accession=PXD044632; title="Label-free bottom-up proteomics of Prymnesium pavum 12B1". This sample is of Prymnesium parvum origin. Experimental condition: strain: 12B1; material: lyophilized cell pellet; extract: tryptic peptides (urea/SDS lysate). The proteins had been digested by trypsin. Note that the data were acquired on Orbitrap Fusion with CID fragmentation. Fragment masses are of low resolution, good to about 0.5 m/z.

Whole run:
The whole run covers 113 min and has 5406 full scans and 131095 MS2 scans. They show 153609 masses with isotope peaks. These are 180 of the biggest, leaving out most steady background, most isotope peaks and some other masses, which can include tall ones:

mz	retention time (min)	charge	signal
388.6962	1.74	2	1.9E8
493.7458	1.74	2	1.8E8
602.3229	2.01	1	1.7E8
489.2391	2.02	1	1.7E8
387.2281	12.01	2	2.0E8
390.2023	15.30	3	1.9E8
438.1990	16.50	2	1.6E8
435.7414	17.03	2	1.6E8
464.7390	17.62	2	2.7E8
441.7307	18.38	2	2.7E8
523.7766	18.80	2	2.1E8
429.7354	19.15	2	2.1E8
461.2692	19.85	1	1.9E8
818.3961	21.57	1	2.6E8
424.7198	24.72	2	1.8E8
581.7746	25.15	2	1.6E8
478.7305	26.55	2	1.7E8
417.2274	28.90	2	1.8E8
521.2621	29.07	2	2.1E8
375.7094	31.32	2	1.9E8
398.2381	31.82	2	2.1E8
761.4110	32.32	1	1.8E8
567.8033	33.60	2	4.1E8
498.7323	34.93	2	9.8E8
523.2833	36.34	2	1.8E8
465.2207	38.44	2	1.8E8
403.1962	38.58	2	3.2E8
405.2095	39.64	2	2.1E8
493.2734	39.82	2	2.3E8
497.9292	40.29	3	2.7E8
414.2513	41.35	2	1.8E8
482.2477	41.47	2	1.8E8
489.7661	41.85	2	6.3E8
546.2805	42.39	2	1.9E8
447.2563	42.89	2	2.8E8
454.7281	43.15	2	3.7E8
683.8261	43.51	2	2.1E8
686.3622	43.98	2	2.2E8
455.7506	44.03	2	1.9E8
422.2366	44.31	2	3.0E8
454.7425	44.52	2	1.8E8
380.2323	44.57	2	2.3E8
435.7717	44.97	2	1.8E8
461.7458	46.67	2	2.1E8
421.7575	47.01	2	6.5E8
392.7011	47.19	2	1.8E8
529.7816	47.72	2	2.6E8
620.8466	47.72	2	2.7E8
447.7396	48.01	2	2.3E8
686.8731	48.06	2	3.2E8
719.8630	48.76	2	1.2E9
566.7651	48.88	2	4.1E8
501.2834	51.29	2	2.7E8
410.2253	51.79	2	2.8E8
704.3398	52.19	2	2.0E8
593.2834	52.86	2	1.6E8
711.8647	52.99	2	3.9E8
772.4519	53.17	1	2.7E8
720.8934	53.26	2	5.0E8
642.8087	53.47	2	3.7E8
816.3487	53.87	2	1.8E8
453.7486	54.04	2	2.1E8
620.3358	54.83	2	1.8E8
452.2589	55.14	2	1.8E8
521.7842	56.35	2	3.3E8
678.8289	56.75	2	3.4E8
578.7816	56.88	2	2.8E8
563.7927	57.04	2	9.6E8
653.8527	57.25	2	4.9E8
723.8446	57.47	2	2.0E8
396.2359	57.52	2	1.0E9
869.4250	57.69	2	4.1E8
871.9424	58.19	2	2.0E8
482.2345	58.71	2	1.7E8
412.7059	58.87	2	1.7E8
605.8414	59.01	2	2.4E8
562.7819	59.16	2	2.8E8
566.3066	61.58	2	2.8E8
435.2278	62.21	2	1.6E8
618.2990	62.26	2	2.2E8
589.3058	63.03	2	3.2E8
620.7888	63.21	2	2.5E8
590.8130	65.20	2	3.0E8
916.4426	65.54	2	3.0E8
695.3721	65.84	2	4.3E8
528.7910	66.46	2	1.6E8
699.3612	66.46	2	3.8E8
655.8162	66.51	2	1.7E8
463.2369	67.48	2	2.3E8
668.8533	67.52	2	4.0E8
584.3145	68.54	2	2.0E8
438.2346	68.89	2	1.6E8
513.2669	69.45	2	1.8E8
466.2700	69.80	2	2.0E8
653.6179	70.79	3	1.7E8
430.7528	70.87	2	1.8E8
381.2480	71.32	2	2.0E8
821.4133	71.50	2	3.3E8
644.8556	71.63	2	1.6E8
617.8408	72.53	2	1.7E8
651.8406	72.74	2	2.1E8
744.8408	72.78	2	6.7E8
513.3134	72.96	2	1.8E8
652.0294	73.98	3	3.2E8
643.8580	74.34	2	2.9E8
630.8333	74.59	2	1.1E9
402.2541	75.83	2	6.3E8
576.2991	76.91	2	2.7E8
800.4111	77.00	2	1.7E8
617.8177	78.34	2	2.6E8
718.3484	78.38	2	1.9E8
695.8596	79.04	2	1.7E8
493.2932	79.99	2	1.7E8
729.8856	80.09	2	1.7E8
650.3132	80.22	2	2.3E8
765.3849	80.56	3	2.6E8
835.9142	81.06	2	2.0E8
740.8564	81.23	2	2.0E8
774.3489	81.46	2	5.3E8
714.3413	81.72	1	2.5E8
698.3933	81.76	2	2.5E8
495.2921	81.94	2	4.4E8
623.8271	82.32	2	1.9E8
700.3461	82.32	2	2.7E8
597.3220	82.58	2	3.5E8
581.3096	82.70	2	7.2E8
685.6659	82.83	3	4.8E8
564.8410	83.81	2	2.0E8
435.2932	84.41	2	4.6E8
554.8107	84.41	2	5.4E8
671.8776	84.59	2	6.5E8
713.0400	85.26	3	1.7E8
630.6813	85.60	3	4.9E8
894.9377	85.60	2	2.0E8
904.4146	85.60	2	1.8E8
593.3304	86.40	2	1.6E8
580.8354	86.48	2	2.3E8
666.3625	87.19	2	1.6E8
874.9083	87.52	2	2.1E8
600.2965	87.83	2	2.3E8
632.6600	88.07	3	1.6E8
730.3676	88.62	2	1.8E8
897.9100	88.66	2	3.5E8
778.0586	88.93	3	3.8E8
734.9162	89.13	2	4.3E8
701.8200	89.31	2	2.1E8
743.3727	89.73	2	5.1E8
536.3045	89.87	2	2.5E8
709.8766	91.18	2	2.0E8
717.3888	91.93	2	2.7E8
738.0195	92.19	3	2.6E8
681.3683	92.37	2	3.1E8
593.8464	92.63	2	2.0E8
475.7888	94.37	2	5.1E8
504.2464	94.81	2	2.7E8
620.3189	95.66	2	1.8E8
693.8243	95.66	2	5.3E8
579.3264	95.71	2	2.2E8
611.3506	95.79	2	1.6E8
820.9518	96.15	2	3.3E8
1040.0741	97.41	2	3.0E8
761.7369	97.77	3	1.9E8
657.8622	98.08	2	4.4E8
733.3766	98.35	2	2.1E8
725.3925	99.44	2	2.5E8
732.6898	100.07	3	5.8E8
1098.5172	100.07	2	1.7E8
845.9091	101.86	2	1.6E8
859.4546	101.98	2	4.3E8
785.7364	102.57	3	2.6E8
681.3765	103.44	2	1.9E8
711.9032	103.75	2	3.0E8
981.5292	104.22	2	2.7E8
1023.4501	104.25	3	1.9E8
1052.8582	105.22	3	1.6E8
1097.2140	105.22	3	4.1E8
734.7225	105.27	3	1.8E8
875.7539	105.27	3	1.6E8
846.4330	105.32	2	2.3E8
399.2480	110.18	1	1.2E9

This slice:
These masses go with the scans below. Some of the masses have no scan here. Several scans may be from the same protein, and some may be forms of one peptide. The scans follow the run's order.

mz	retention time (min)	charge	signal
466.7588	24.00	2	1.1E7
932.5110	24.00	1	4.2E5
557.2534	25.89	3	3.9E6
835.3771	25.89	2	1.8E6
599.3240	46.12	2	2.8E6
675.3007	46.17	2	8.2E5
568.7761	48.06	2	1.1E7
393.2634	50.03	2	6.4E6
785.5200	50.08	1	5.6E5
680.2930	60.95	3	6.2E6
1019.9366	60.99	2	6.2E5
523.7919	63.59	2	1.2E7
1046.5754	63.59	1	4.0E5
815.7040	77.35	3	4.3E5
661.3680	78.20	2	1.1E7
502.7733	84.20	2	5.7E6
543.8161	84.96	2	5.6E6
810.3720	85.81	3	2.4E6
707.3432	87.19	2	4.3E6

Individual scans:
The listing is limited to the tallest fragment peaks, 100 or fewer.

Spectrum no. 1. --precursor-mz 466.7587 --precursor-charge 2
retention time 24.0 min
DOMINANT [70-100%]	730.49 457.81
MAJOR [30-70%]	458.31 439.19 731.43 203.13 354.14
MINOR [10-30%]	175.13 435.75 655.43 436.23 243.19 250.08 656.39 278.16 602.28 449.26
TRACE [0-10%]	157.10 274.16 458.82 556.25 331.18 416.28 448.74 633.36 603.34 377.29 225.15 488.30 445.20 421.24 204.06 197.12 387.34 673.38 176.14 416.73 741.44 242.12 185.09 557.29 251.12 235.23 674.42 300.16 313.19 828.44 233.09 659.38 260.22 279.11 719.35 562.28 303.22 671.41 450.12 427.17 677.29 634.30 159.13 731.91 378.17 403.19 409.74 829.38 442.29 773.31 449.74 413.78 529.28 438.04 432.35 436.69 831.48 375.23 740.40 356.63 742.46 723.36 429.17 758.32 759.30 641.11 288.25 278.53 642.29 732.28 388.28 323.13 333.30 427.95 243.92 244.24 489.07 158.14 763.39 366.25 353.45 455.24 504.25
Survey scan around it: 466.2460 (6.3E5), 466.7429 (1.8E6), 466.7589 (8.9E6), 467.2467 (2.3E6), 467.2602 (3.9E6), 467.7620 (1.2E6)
Proposed peptides:
* TTGANTLVR: almost certain, 99%
Annotated peaks: {"y1-H2O": 157.10, "y1 or a2": 175.13, "b2-H2O": 185.09, "b2": 203.13, "b3-H2O": 242.12, "b3": 260.22, "y2": 274.16, "a4": 303.22, "b4-H2O": 313.19, "b4": 331.18, "y3": 387.34, "y3 isotope": 388.28, "y8++": 416.28, "b5": 445.20, "prec-H2O++": 457.81, "y4": 488.30, "y5": 602.28, "y5 isotope": 603.34, "y6-H2O": 655.43, "b7": 659.38, "y6": 673.38, "y7": 730.49, "y7 isotope": 731.43, "b8-NH3": 741.44, "b8-NH3 isotope": 742.46}

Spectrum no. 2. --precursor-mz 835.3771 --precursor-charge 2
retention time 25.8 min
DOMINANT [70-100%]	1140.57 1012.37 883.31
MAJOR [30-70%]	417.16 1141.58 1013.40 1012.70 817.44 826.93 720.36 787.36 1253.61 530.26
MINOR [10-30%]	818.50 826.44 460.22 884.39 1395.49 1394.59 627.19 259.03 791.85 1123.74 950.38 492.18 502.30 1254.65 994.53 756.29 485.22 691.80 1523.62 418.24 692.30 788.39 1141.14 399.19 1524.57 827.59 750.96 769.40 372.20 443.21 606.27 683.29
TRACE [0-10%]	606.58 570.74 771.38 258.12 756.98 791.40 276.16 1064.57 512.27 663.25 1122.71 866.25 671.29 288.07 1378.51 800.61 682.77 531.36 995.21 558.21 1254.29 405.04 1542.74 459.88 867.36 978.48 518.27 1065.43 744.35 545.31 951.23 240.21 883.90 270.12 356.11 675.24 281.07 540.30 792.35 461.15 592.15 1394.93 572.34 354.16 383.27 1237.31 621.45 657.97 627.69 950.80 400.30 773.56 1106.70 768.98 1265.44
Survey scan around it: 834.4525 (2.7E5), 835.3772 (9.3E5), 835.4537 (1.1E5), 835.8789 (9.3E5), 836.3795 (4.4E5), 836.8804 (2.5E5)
Proposed peptides:
* SAEEIKEYNNSEEK: almost certain, 99%
Annotated peaks: {"y2-H2O": 258.12, "y2-NH3": 259.03, "b3-H2O": 270.12, "y2": 276.16, "b3": 288.07, "b4-H2O": 399.19, "b4": 417.16, "b4 isotope": 418.24, "y4": 492.18, "a5": 502.30, "b5-H2O": 512.27, "b5": 530.26, "b5 isotope": 531.36, "y9++": 570.74, "y5": 606.27, "y11++": 691.80, "y6": 720.36, "y12++": 756.29, "b7-H2O": 769.40, "b7": 787.36, "b7 isotope": 788.39, "y13++": 791.85, "prec-H2O++": 826.44, "y7": 883.31, "b8": 950.38, "y8": 1012.37, "b9": 1064.57, "b9 isotope": 1065.43, "y9": 1140.57, "y10": 1253.61, "b11": 1265.44, "b12": 1394.59, "b13": 1523.62, "b13 isotope": 1524.57}

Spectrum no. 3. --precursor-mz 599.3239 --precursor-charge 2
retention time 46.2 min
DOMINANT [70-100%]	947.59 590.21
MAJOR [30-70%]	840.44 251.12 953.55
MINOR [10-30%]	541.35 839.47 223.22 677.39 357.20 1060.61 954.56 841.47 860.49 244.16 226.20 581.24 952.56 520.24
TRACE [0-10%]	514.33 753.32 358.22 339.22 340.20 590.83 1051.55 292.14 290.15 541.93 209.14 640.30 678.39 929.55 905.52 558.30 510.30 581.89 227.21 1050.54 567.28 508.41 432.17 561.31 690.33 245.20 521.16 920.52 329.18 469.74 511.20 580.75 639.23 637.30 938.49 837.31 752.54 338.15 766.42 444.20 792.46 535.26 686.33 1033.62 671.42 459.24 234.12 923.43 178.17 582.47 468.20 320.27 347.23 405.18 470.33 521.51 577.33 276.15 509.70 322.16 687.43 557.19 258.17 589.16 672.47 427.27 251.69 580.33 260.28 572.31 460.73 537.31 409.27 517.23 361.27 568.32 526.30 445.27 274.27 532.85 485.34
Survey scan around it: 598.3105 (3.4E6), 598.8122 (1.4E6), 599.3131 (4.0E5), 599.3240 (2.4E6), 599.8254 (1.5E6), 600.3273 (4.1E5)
Proposed peptides:
* HLSGLEEATLK: almost certain, 99%
Annotated peaks: {"a2": 223.22, "b2": 251.12, "b3-H2O": 320.27, "b3": 338.15, "y4": 432.17, "b5": 508.41, "y5": 561.31, "prec-H2O++": 590.21, "b6": 637.30, "y6": 690.33, "b7": 766.42, "b8": 837.31, "y8": 860.49, "b9-H2O": 920.52, "y9-H2O": 929.55, "b9": 938.49, "y9": 947.59, "b10-H2O": 1033.62, "b10": 1051.55, "y10": 1060.61}

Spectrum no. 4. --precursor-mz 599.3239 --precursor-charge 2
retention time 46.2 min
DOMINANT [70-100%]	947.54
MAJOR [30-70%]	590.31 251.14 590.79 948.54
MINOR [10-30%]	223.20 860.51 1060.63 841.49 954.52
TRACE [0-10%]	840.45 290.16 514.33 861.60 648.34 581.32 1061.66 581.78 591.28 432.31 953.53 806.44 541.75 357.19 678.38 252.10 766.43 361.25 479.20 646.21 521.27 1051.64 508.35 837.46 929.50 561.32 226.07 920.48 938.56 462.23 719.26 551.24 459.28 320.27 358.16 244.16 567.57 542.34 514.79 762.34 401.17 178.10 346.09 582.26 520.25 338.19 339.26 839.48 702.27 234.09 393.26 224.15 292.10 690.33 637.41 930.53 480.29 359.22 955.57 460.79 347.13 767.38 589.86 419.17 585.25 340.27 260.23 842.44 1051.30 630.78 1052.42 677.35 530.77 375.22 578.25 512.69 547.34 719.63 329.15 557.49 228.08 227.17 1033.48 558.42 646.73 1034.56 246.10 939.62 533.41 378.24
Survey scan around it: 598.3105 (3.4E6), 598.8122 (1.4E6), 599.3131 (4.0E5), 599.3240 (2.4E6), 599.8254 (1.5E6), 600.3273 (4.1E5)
The same precursor as scan 3 and at about the same time. Shared peaks include scan 3's b9, b10, y4, y5, y6, y8, y9 and y10.
Proposed peptides:
* HLSGLEEATLK: almost certain, 99%
Annotated peaks: {"a2": 223.20, "b2": 251.14, "y2": 260.23, "b3-H2O": 320.27, "b3": 338.19, "y3": 361.25, "y4": 432.31, "b5": 508.35, "y5": 561.32, "prec-H2O++": 590.31, "b6": 637.41, "y6": 690.33, "b7": 766.43, "b7 isotope": 767.38, "b8": 837.46, "y8": 860.51, "y8 isotope": 861.60, "b9-H2O": 920.48, "y9-H2O": 929.50, "b9": 938.56, "b9 isotope": 939.62, "y9": 947.54, "y9 isotope": 948.54, "b10": 1051.64, "y10": 1060.63, "y10 isotope": 1061.66}

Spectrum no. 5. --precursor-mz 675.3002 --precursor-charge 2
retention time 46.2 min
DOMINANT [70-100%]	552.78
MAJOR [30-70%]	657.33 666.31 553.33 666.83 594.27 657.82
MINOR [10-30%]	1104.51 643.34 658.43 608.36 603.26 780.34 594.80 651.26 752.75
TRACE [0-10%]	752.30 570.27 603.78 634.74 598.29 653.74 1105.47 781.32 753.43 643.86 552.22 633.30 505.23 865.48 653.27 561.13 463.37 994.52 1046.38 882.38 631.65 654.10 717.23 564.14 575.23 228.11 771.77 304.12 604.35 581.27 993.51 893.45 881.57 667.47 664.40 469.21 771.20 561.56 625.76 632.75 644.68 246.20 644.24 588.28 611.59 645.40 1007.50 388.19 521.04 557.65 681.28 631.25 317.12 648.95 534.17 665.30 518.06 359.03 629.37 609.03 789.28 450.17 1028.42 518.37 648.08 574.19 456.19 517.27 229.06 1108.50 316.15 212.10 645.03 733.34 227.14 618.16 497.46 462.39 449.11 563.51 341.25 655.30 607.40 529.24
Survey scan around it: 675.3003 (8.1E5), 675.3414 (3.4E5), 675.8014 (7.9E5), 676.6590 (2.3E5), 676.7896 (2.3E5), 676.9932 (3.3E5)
Proposed peptides:
* GSTPNIM[Oxidation]DDVER: almost certain, 99%
Annotated peaks: {"b3-H2O": 228.11, "b3": 246.20, "y2": 304.12, "y4": 518.37, "b6-H2O": 552.22, "y9++": 552.78, "b6": 570.27, "y10-H2O++": 594.27, "y10++": 603.26, "y5": 633.30, "prec-H2O++": 666.31, "b7": 717.23, "y6": 780.34, "y6 isotope": 781.32, "y7": 893.45, "y8": 1007.50, "b10-H2O": 1028.42, "b10": 1046.38, "y9": 1104.51, "y9 isotope": 1105.47}

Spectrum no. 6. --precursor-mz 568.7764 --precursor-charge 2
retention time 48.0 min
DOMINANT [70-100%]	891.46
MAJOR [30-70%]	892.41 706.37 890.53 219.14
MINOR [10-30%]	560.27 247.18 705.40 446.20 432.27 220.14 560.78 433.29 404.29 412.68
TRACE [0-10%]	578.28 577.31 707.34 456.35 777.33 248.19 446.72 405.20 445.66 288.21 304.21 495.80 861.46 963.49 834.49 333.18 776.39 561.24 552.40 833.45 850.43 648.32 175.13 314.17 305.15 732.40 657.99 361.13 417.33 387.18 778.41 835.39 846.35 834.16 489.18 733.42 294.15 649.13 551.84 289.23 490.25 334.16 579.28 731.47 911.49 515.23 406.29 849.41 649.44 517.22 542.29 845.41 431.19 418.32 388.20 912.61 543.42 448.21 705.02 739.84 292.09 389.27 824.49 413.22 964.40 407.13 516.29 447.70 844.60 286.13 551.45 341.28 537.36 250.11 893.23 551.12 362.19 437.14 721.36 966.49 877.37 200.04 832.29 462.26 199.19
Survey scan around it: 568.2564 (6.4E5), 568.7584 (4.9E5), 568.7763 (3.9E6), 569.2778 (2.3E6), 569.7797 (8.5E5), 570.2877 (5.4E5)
Proposed peptides:
* FVGGAGAC[Carbamidomethyl]ELR: almost certain, 99%
Annotated peaks: {"y1": 175.13, "a2": 219.14, "b2": 247.18, "y2": 288.21, "b3": 304.21, "a4": 333.18, "b4": 361.13, "a5": 404.29, "b5": 432.27, "y9++": 446.20, "y4": 577.31, "y5": 648.32, "y6": 705.40, "y7": 776.39, "y8": 833.45, "b9": 849.41, "y9": 890.53}

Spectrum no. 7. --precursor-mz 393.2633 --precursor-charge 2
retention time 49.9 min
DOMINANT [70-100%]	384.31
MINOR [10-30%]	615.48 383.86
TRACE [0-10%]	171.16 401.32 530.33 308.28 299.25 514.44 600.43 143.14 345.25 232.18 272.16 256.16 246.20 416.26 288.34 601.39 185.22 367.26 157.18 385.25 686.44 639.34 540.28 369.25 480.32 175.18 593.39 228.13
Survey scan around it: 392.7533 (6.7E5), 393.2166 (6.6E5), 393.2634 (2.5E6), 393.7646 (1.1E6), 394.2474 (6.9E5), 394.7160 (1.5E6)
Proposed peptides:
* VATIIIR: highly likely, 90%
Annotated peaks: {"a2": 143.14, "b2": 171.16, "y1": 175.18, "b3": 272.16, "y5-H2O++": 299.25, "y5++": 308.28, "prec-H2O++": 384.31, "y3": 401.32, "y4": 514.44, "y5": 615.48}

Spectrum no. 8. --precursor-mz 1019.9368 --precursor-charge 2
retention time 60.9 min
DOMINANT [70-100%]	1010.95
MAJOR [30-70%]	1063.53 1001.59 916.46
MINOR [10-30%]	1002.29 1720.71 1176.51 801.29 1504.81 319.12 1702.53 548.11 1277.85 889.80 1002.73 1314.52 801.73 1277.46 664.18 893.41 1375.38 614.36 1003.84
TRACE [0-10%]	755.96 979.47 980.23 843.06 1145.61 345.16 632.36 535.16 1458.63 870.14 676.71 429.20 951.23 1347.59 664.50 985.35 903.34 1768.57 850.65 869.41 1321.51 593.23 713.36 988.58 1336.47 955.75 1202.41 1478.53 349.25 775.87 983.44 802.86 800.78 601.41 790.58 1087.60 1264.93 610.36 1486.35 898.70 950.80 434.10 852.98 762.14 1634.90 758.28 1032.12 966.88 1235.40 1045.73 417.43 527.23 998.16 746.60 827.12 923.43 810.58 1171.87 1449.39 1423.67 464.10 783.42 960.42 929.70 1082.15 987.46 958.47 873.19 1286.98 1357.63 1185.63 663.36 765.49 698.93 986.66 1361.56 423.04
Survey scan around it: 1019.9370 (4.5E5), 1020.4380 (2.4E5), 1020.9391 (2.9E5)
Proposed peptides:
* EIGSTNC[Carbamidomethyl]TIFDHETDGSR: almost certain, 99%
Annotated peaks: {"y3": 319.12, "y4": 434.10, "y5": 535.16, "y6": 664.18, "y7-H2O": 783.42, "y7": 801.29, "y16-H2O++ or b16++": 889.80, "y8": 916.46, "b9-H2O": 958.47, "prec-H2O++": 1010.95, "y9": 1063.53, "y10": 1176.51, "y11": 1277.85, "a12": 1347.59, "b12-H2O": 1357.63, "b12": 1375.38, "b13": 1504.81, "b15-H2O": 1702.53, "b15": 1720.71}

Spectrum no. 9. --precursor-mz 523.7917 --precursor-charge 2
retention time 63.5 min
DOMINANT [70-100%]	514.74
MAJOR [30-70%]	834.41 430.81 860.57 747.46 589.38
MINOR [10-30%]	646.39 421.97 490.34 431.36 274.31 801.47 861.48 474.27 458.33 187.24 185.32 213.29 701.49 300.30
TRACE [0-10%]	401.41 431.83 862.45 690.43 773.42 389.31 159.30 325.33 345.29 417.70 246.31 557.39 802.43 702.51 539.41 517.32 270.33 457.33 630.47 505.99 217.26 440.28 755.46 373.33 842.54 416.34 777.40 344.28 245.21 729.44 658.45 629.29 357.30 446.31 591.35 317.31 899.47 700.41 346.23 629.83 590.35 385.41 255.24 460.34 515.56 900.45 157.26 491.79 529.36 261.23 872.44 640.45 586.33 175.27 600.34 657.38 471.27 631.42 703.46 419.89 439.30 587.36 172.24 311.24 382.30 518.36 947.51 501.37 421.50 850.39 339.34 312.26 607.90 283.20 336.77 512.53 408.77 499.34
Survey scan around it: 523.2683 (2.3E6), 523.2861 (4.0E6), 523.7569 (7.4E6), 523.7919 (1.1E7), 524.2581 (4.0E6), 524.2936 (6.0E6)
Proposed peptides:
* SVLGTVTDVR: almost certain, 99%
Annotated peaks: {"y1-H2O": 157.26, "a2": 159.30, "y1": 175.27, "b2": 187.24, "y2": 274.31, "b3": 300.30, "b4": 357.30, "y3": 389.31, "y8-H2O++": 421.97, "y8++": 430.81, "b5-H2O": 440.28, "b5": 458.33, "y4": 490.34, "prec-H2O++": 514.74, "a6": 529.36, "b6-H2O": 539.41, "b6": 557.39, "y5": 589.38, "y5 isotope": 590.35, "a7": 630.47, "b7-H2O": 640.45, "b7": 658.45, "y6": 690.43, "y7-H2O": 729.44, "y7": 747.46, "b8-H2O": 755.46, "b8": 773.42, "y8-H2O": 842.54, "y8": 860.57, "y8 isotope": 861.48, "b9": 872.44}

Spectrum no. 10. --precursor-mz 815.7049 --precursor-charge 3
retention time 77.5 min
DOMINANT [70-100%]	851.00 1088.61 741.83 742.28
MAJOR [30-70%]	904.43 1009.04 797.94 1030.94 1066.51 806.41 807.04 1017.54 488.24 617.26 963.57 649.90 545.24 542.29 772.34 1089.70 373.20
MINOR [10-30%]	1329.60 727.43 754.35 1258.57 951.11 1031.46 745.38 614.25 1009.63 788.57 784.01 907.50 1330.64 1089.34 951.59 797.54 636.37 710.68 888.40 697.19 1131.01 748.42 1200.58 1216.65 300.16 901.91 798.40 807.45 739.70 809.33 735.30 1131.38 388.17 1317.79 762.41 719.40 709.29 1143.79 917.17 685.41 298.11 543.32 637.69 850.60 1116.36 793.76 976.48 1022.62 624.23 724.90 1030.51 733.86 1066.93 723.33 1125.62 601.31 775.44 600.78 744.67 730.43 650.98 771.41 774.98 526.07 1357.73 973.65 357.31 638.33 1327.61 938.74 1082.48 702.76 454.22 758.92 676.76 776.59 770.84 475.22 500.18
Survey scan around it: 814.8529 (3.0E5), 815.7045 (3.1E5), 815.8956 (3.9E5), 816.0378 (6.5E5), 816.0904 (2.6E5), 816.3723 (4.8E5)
Proposed peptides:
* IAEAC[Carbamidomethyl]SIAM[Oxidation]PANPAHFNMDNVR: almost certain, 99%
Annotated peaks: {"y3": 388.17, "b5": 545.24, "b6-H2O or b12-H2O++": 614.25, "b7-H2O": 727.43, "y13++": 741.83, "b7": 745.38, "y6": 748.42, "y15++": 851.00, "y16++": 907.50, "y17++": 951.11, "b9": 963.57, "y18++": 1030.94, "y19++": 1066.51, "y20++": 1131.01, "y10": 1200.58}

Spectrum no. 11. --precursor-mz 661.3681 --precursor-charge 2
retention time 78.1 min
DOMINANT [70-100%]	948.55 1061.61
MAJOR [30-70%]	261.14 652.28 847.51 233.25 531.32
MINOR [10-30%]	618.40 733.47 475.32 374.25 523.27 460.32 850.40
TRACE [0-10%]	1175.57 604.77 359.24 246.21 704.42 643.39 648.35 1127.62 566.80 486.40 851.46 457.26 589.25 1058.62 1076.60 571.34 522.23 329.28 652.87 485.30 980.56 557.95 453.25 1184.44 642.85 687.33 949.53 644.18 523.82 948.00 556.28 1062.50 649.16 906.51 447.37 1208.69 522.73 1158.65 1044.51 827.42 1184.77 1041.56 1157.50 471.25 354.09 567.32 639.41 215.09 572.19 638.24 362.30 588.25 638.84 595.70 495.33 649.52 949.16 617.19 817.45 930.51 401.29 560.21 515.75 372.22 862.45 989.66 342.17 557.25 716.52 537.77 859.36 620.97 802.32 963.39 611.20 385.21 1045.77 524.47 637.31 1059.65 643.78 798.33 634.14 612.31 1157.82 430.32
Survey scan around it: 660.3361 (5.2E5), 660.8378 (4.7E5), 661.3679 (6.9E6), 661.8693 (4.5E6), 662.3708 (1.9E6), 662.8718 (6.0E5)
Proposed peptides:
* LFITNDSATIVK: almost certain, 99%
Annotated peaks: {"a2": 233.25, "y2": 246.21, "b2": 261.14, "y3": 359.24, "b3": 374.25, "a4": 447.37, "b4-H2O": 457.26, "y4": 460.32, "b4": 475.32, "y5": 531.32, "b5-H2O": 571.34, "b5-H2O isotope": 572.19, "y11++": 604.77, "y6": 618.40, "prec-H2O++": 652.28, "b6-NH3": 687.33, "b6": 704.42, "y7": 733.47, "y8": 847.51, "b8": 862.45, "y9": 948.55, "b10-H2O": 1058.62, "y10": 1061.61, "y10 isotope": 1062.50, "b10": 1076.60, "b11-NH3": 1158.65, "b11": 1175.57, "y11": 1208.69}

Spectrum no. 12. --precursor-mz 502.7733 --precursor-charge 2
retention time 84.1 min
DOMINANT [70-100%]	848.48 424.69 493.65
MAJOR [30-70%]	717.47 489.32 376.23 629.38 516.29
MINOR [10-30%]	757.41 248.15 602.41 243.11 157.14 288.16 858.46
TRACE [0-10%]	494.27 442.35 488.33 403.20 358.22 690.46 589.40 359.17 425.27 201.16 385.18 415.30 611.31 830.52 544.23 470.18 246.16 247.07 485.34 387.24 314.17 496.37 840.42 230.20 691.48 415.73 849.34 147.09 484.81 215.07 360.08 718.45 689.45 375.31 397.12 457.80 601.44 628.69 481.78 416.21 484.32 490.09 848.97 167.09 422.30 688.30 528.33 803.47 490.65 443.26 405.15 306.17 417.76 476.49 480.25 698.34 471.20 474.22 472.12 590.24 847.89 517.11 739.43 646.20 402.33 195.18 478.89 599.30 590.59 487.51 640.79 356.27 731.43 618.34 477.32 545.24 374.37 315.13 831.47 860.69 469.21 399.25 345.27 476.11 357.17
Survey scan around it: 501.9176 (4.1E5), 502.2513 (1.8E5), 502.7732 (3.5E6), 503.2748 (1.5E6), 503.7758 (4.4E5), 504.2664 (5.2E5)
Proposed peptides:
* GVMDLLQTK: almost certain, 99%
Annotated peaks: {"y1": 147.09, "b2": 157.14, "y2-H2O": 230.20, "y2": 248.15, "b3": 288.16, "y3-H2O": 358.22, "y3": 376.23, "b4-H2O": 385.18, "b4": 403.20, "y7++": 424.69, "y4": 489.32, "prec-H2O++": 493.65, "b5": 516.29, "b5 isotope": 517.11, "y5": 602.41, "b6-H2O": 611.31, "b6": 629.38, "y6": 717.47, "y6 isotope": 718.45, "b7": 757.41, "b8-H2O": 840.42, "y7": 848.48, "b8": 858.46}

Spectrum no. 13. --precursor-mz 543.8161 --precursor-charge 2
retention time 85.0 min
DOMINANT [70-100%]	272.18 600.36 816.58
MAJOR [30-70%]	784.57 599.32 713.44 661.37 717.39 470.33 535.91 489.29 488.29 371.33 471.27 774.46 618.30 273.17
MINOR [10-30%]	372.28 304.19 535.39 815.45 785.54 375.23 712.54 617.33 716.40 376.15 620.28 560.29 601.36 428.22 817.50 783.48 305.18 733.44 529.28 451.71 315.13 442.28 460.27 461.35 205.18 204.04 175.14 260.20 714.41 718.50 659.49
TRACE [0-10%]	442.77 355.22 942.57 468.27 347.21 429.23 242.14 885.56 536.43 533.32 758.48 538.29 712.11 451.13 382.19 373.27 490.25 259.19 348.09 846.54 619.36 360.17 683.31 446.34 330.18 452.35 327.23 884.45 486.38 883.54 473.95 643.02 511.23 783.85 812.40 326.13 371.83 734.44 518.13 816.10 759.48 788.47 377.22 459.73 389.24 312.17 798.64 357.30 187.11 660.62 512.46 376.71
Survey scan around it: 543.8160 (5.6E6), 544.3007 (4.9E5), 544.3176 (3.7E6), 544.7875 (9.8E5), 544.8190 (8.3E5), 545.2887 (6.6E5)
Proposed peptides:
* FGVALEVVPR: almost certain, 99%
Annotated peaks: {"y1": 175.14, "b2-H2O": 187.11, "b2": 205.18, "y2": 272.18, "b3": 304.19, "a4": 347.21, "b4-H2O": 357.30, "y3": 371.33, "b4": 375.23, "a5": 460.27, "y4": 470.33, "b5": 488.29, "y5": 599.32, "b6": 617.33, "y6": 712.54, "b7": 716.40, "y7": 783.48, "b8": 815.45}

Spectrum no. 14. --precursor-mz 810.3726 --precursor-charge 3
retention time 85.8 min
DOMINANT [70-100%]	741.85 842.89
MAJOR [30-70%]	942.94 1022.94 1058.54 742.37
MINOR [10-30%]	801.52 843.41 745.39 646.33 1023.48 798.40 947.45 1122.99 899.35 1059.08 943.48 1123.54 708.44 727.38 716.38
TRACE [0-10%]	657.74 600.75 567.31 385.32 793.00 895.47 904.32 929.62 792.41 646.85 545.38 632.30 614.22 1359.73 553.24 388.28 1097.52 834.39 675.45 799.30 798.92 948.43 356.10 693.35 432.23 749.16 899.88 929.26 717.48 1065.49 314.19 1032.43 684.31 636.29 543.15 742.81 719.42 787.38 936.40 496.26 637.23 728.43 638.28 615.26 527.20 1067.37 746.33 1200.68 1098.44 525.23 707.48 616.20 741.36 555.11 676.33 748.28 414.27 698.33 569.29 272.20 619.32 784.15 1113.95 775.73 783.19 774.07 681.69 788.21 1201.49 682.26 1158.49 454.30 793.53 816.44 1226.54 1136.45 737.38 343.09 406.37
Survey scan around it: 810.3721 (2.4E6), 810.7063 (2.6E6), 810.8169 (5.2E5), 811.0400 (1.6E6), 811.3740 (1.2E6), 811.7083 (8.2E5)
Compared with scan 10, the neutral mass is about 16.00 Da lighter. Shared peaks include scan 10's b5, b7, y3, y6, y10 and y13++. Moved by the same mass, divided by the ion's charge: that scan's b9 to 947.45, y15++ to 842.89, y16++ to 899.35, y17++ to 942.94, y18++ to 1022.94.
Proposed peptides:
* IAEAC[Carbamidomethyl]SIAMPANPAHFNMDNVR: almost certain, 99%
Annotated peaks: {"b3": 314.19, "b4": 385.32, "y3": 388.28, "b5": 545.38, "y10++": 600.75, "b6": 632.30, "y11++": 657.74, "y12++": 693.35, "b7-H2O": 727.38, "b7-H2O isotope": 728.43, "y13++": 741.85, "b7": 745.39, "b7 isotope": 746.33, "y6": 748.28, "b8-H2O or y14-H2O++": 798.40, "b8": 816.44, "y15++": 842.89, "y7": 895.47, "y16++": 899.35, "y17++": 942.94, "b9": 947.45, "b9 isotope": 948.43, "y18++": 1022.94, "y8": 1032.43, "y19++": 1058.54, "y20++": 1122.99, "y10": 1200.68, "y10 isotope": 1201.49}

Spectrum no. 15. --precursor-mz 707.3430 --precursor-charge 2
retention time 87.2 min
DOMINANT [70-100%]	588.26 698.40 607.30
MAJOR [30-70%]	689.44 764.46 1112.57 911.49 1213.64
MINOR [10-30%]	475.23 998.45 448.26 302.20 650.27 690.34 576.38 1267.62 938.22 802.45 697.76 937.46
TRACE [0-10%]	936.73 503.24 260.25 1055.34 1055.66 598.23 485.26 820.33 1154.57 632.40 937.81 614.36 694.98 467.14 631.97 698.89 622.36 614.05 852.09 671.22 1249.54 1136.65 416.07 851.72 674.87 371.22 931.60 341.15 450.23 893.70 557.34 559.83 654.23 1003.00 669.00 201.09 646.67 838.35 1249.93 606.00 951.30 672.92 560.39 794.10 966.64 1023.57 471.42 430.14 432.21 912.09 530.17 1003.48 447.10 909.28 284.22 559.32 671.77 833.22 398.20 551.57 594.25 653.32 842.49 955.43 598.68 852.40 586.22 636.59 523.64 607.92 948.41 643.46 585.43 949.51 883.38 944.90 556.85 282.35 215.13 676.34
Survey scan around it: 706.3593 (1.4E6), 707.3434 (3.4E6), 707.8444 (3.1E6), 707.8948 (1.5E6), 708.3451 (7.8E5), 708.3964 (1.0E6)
Proposed peptides:
* SLTGGSFGMQGMLK: almost certain, 99%
Annotated peaks: {"b2": 201.09, "y2": 260.25, "b3-H2O": 284.22, "b3": 302.20, "b4-H2O": 341.15, "b5-H2O": 398.20, "y4": 448.26, "a6": 475.23, "b6-H2O": 485.26, "b6": 503.24, "y5-NH3": 559.32, "y5": 576.38, "y12++": 607.30, "a7": 622.36, "b7-H2O": 632.40, "b7": 650.27, "y6-H2O": 689.44, "prec-H2O++": 698.40, "y7": 764.46, "b9-H2O": 820.33, "b9": 838.35, "y8": 911.49, "b10-H2O": 948.41, "y9": 998.45, "b11": 1023.57, "y10": 1055.66, "y11": 1112.57, "b12": 1154.57, "y12": 1213.64, "b13-H2O": 1249.54, "b13": 1267.62}

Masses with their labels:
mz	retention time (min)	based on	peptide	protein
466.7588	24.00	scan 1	TTGANTLVR	CCT-theta (A0AB34IKJ1)
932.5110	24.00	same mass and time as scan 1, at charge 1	TTGANTLVR	CCT-theta (A0AB34IKJ1)
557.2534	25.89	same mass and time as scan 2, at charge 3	SAEEIKEYNNSEEK	CCT-theta (A0AB34IKJ1)
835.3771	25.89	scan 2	SAEEIKEYNNSEEK	CCT-theta (A0AB34IKJ1)
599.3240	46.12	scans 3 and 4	HLSGLEEATLK	CCT-theta (A0AB34IKJ1)
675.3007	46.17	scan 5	GSTPNIM[Oxidation]DDVER	CCT-theta (A0AB34IKJ1)
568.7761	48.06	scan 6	FVGGAGAC[Carbamidomethyl]ELR	CCT-theta (A0AB34IKJ1)
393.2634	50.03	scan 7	VATIIIR	CCT-theta (A0AB34IKJ1)
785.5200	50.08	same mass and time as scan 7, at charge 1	VATIIIR	CCT-theta (A0AB34IKJ1)
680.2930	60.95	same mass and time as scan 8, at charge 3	EIGSTNC[Carbamidomethyl]TIFDHETDGSR	CCT-theta (A0AB34IKJ1)
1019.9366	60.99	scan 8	EIGSTNC[Carbamidomethyl]TIFDHETDGSR	CCT-theta (A0AB34IKJ1)
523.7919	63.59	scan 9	SVLGTVTDVR	CCT-theta (A0AB34IKJ1)
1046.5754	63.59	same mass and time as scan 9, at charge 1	SVLGTVTDVR	CCT-theta (A0AB34IKJ1)
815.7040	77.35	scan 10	IAEAC[Carbamidomethyl]SIAM[Oxidation]PANPAHFNMDNVR	CCT-theta (A0AB34IKJ1)
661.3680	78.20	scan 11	LFITNDSATIVK	CCT-theta (A0AB34IKJ1)
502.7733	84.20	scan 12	GVMDLLQTK	CCT-theta (A0AB34IKJ1)
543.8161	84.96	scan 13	FGVALEVVPR	CCT-theta (A0AB34IKJ1)
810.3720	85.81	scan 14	IAEAC[Carbamidomethyl]SIAMPANPAHFNMDNVR	CCT-theta (A0AB34IKJ1)
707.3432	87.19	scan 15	SLTGGSFGMQGMLK	CCT-theta (A0AB34IKJ1)

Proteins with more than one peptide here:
- Scans 1, 2, 3, 4, 5, 6, 7, 8, 9, 10, 11, 12, 13, 14 and 15: 13 peptides of CCT-theta (AB1Y20_011007, A0AB34IKJ1). These scans cover residues 6-19, 24-34, 66-77, 188-209, 232-241, 267-280, 333-341, 360-396, 414-424, 447-456 and 497-505 of its 545 residues.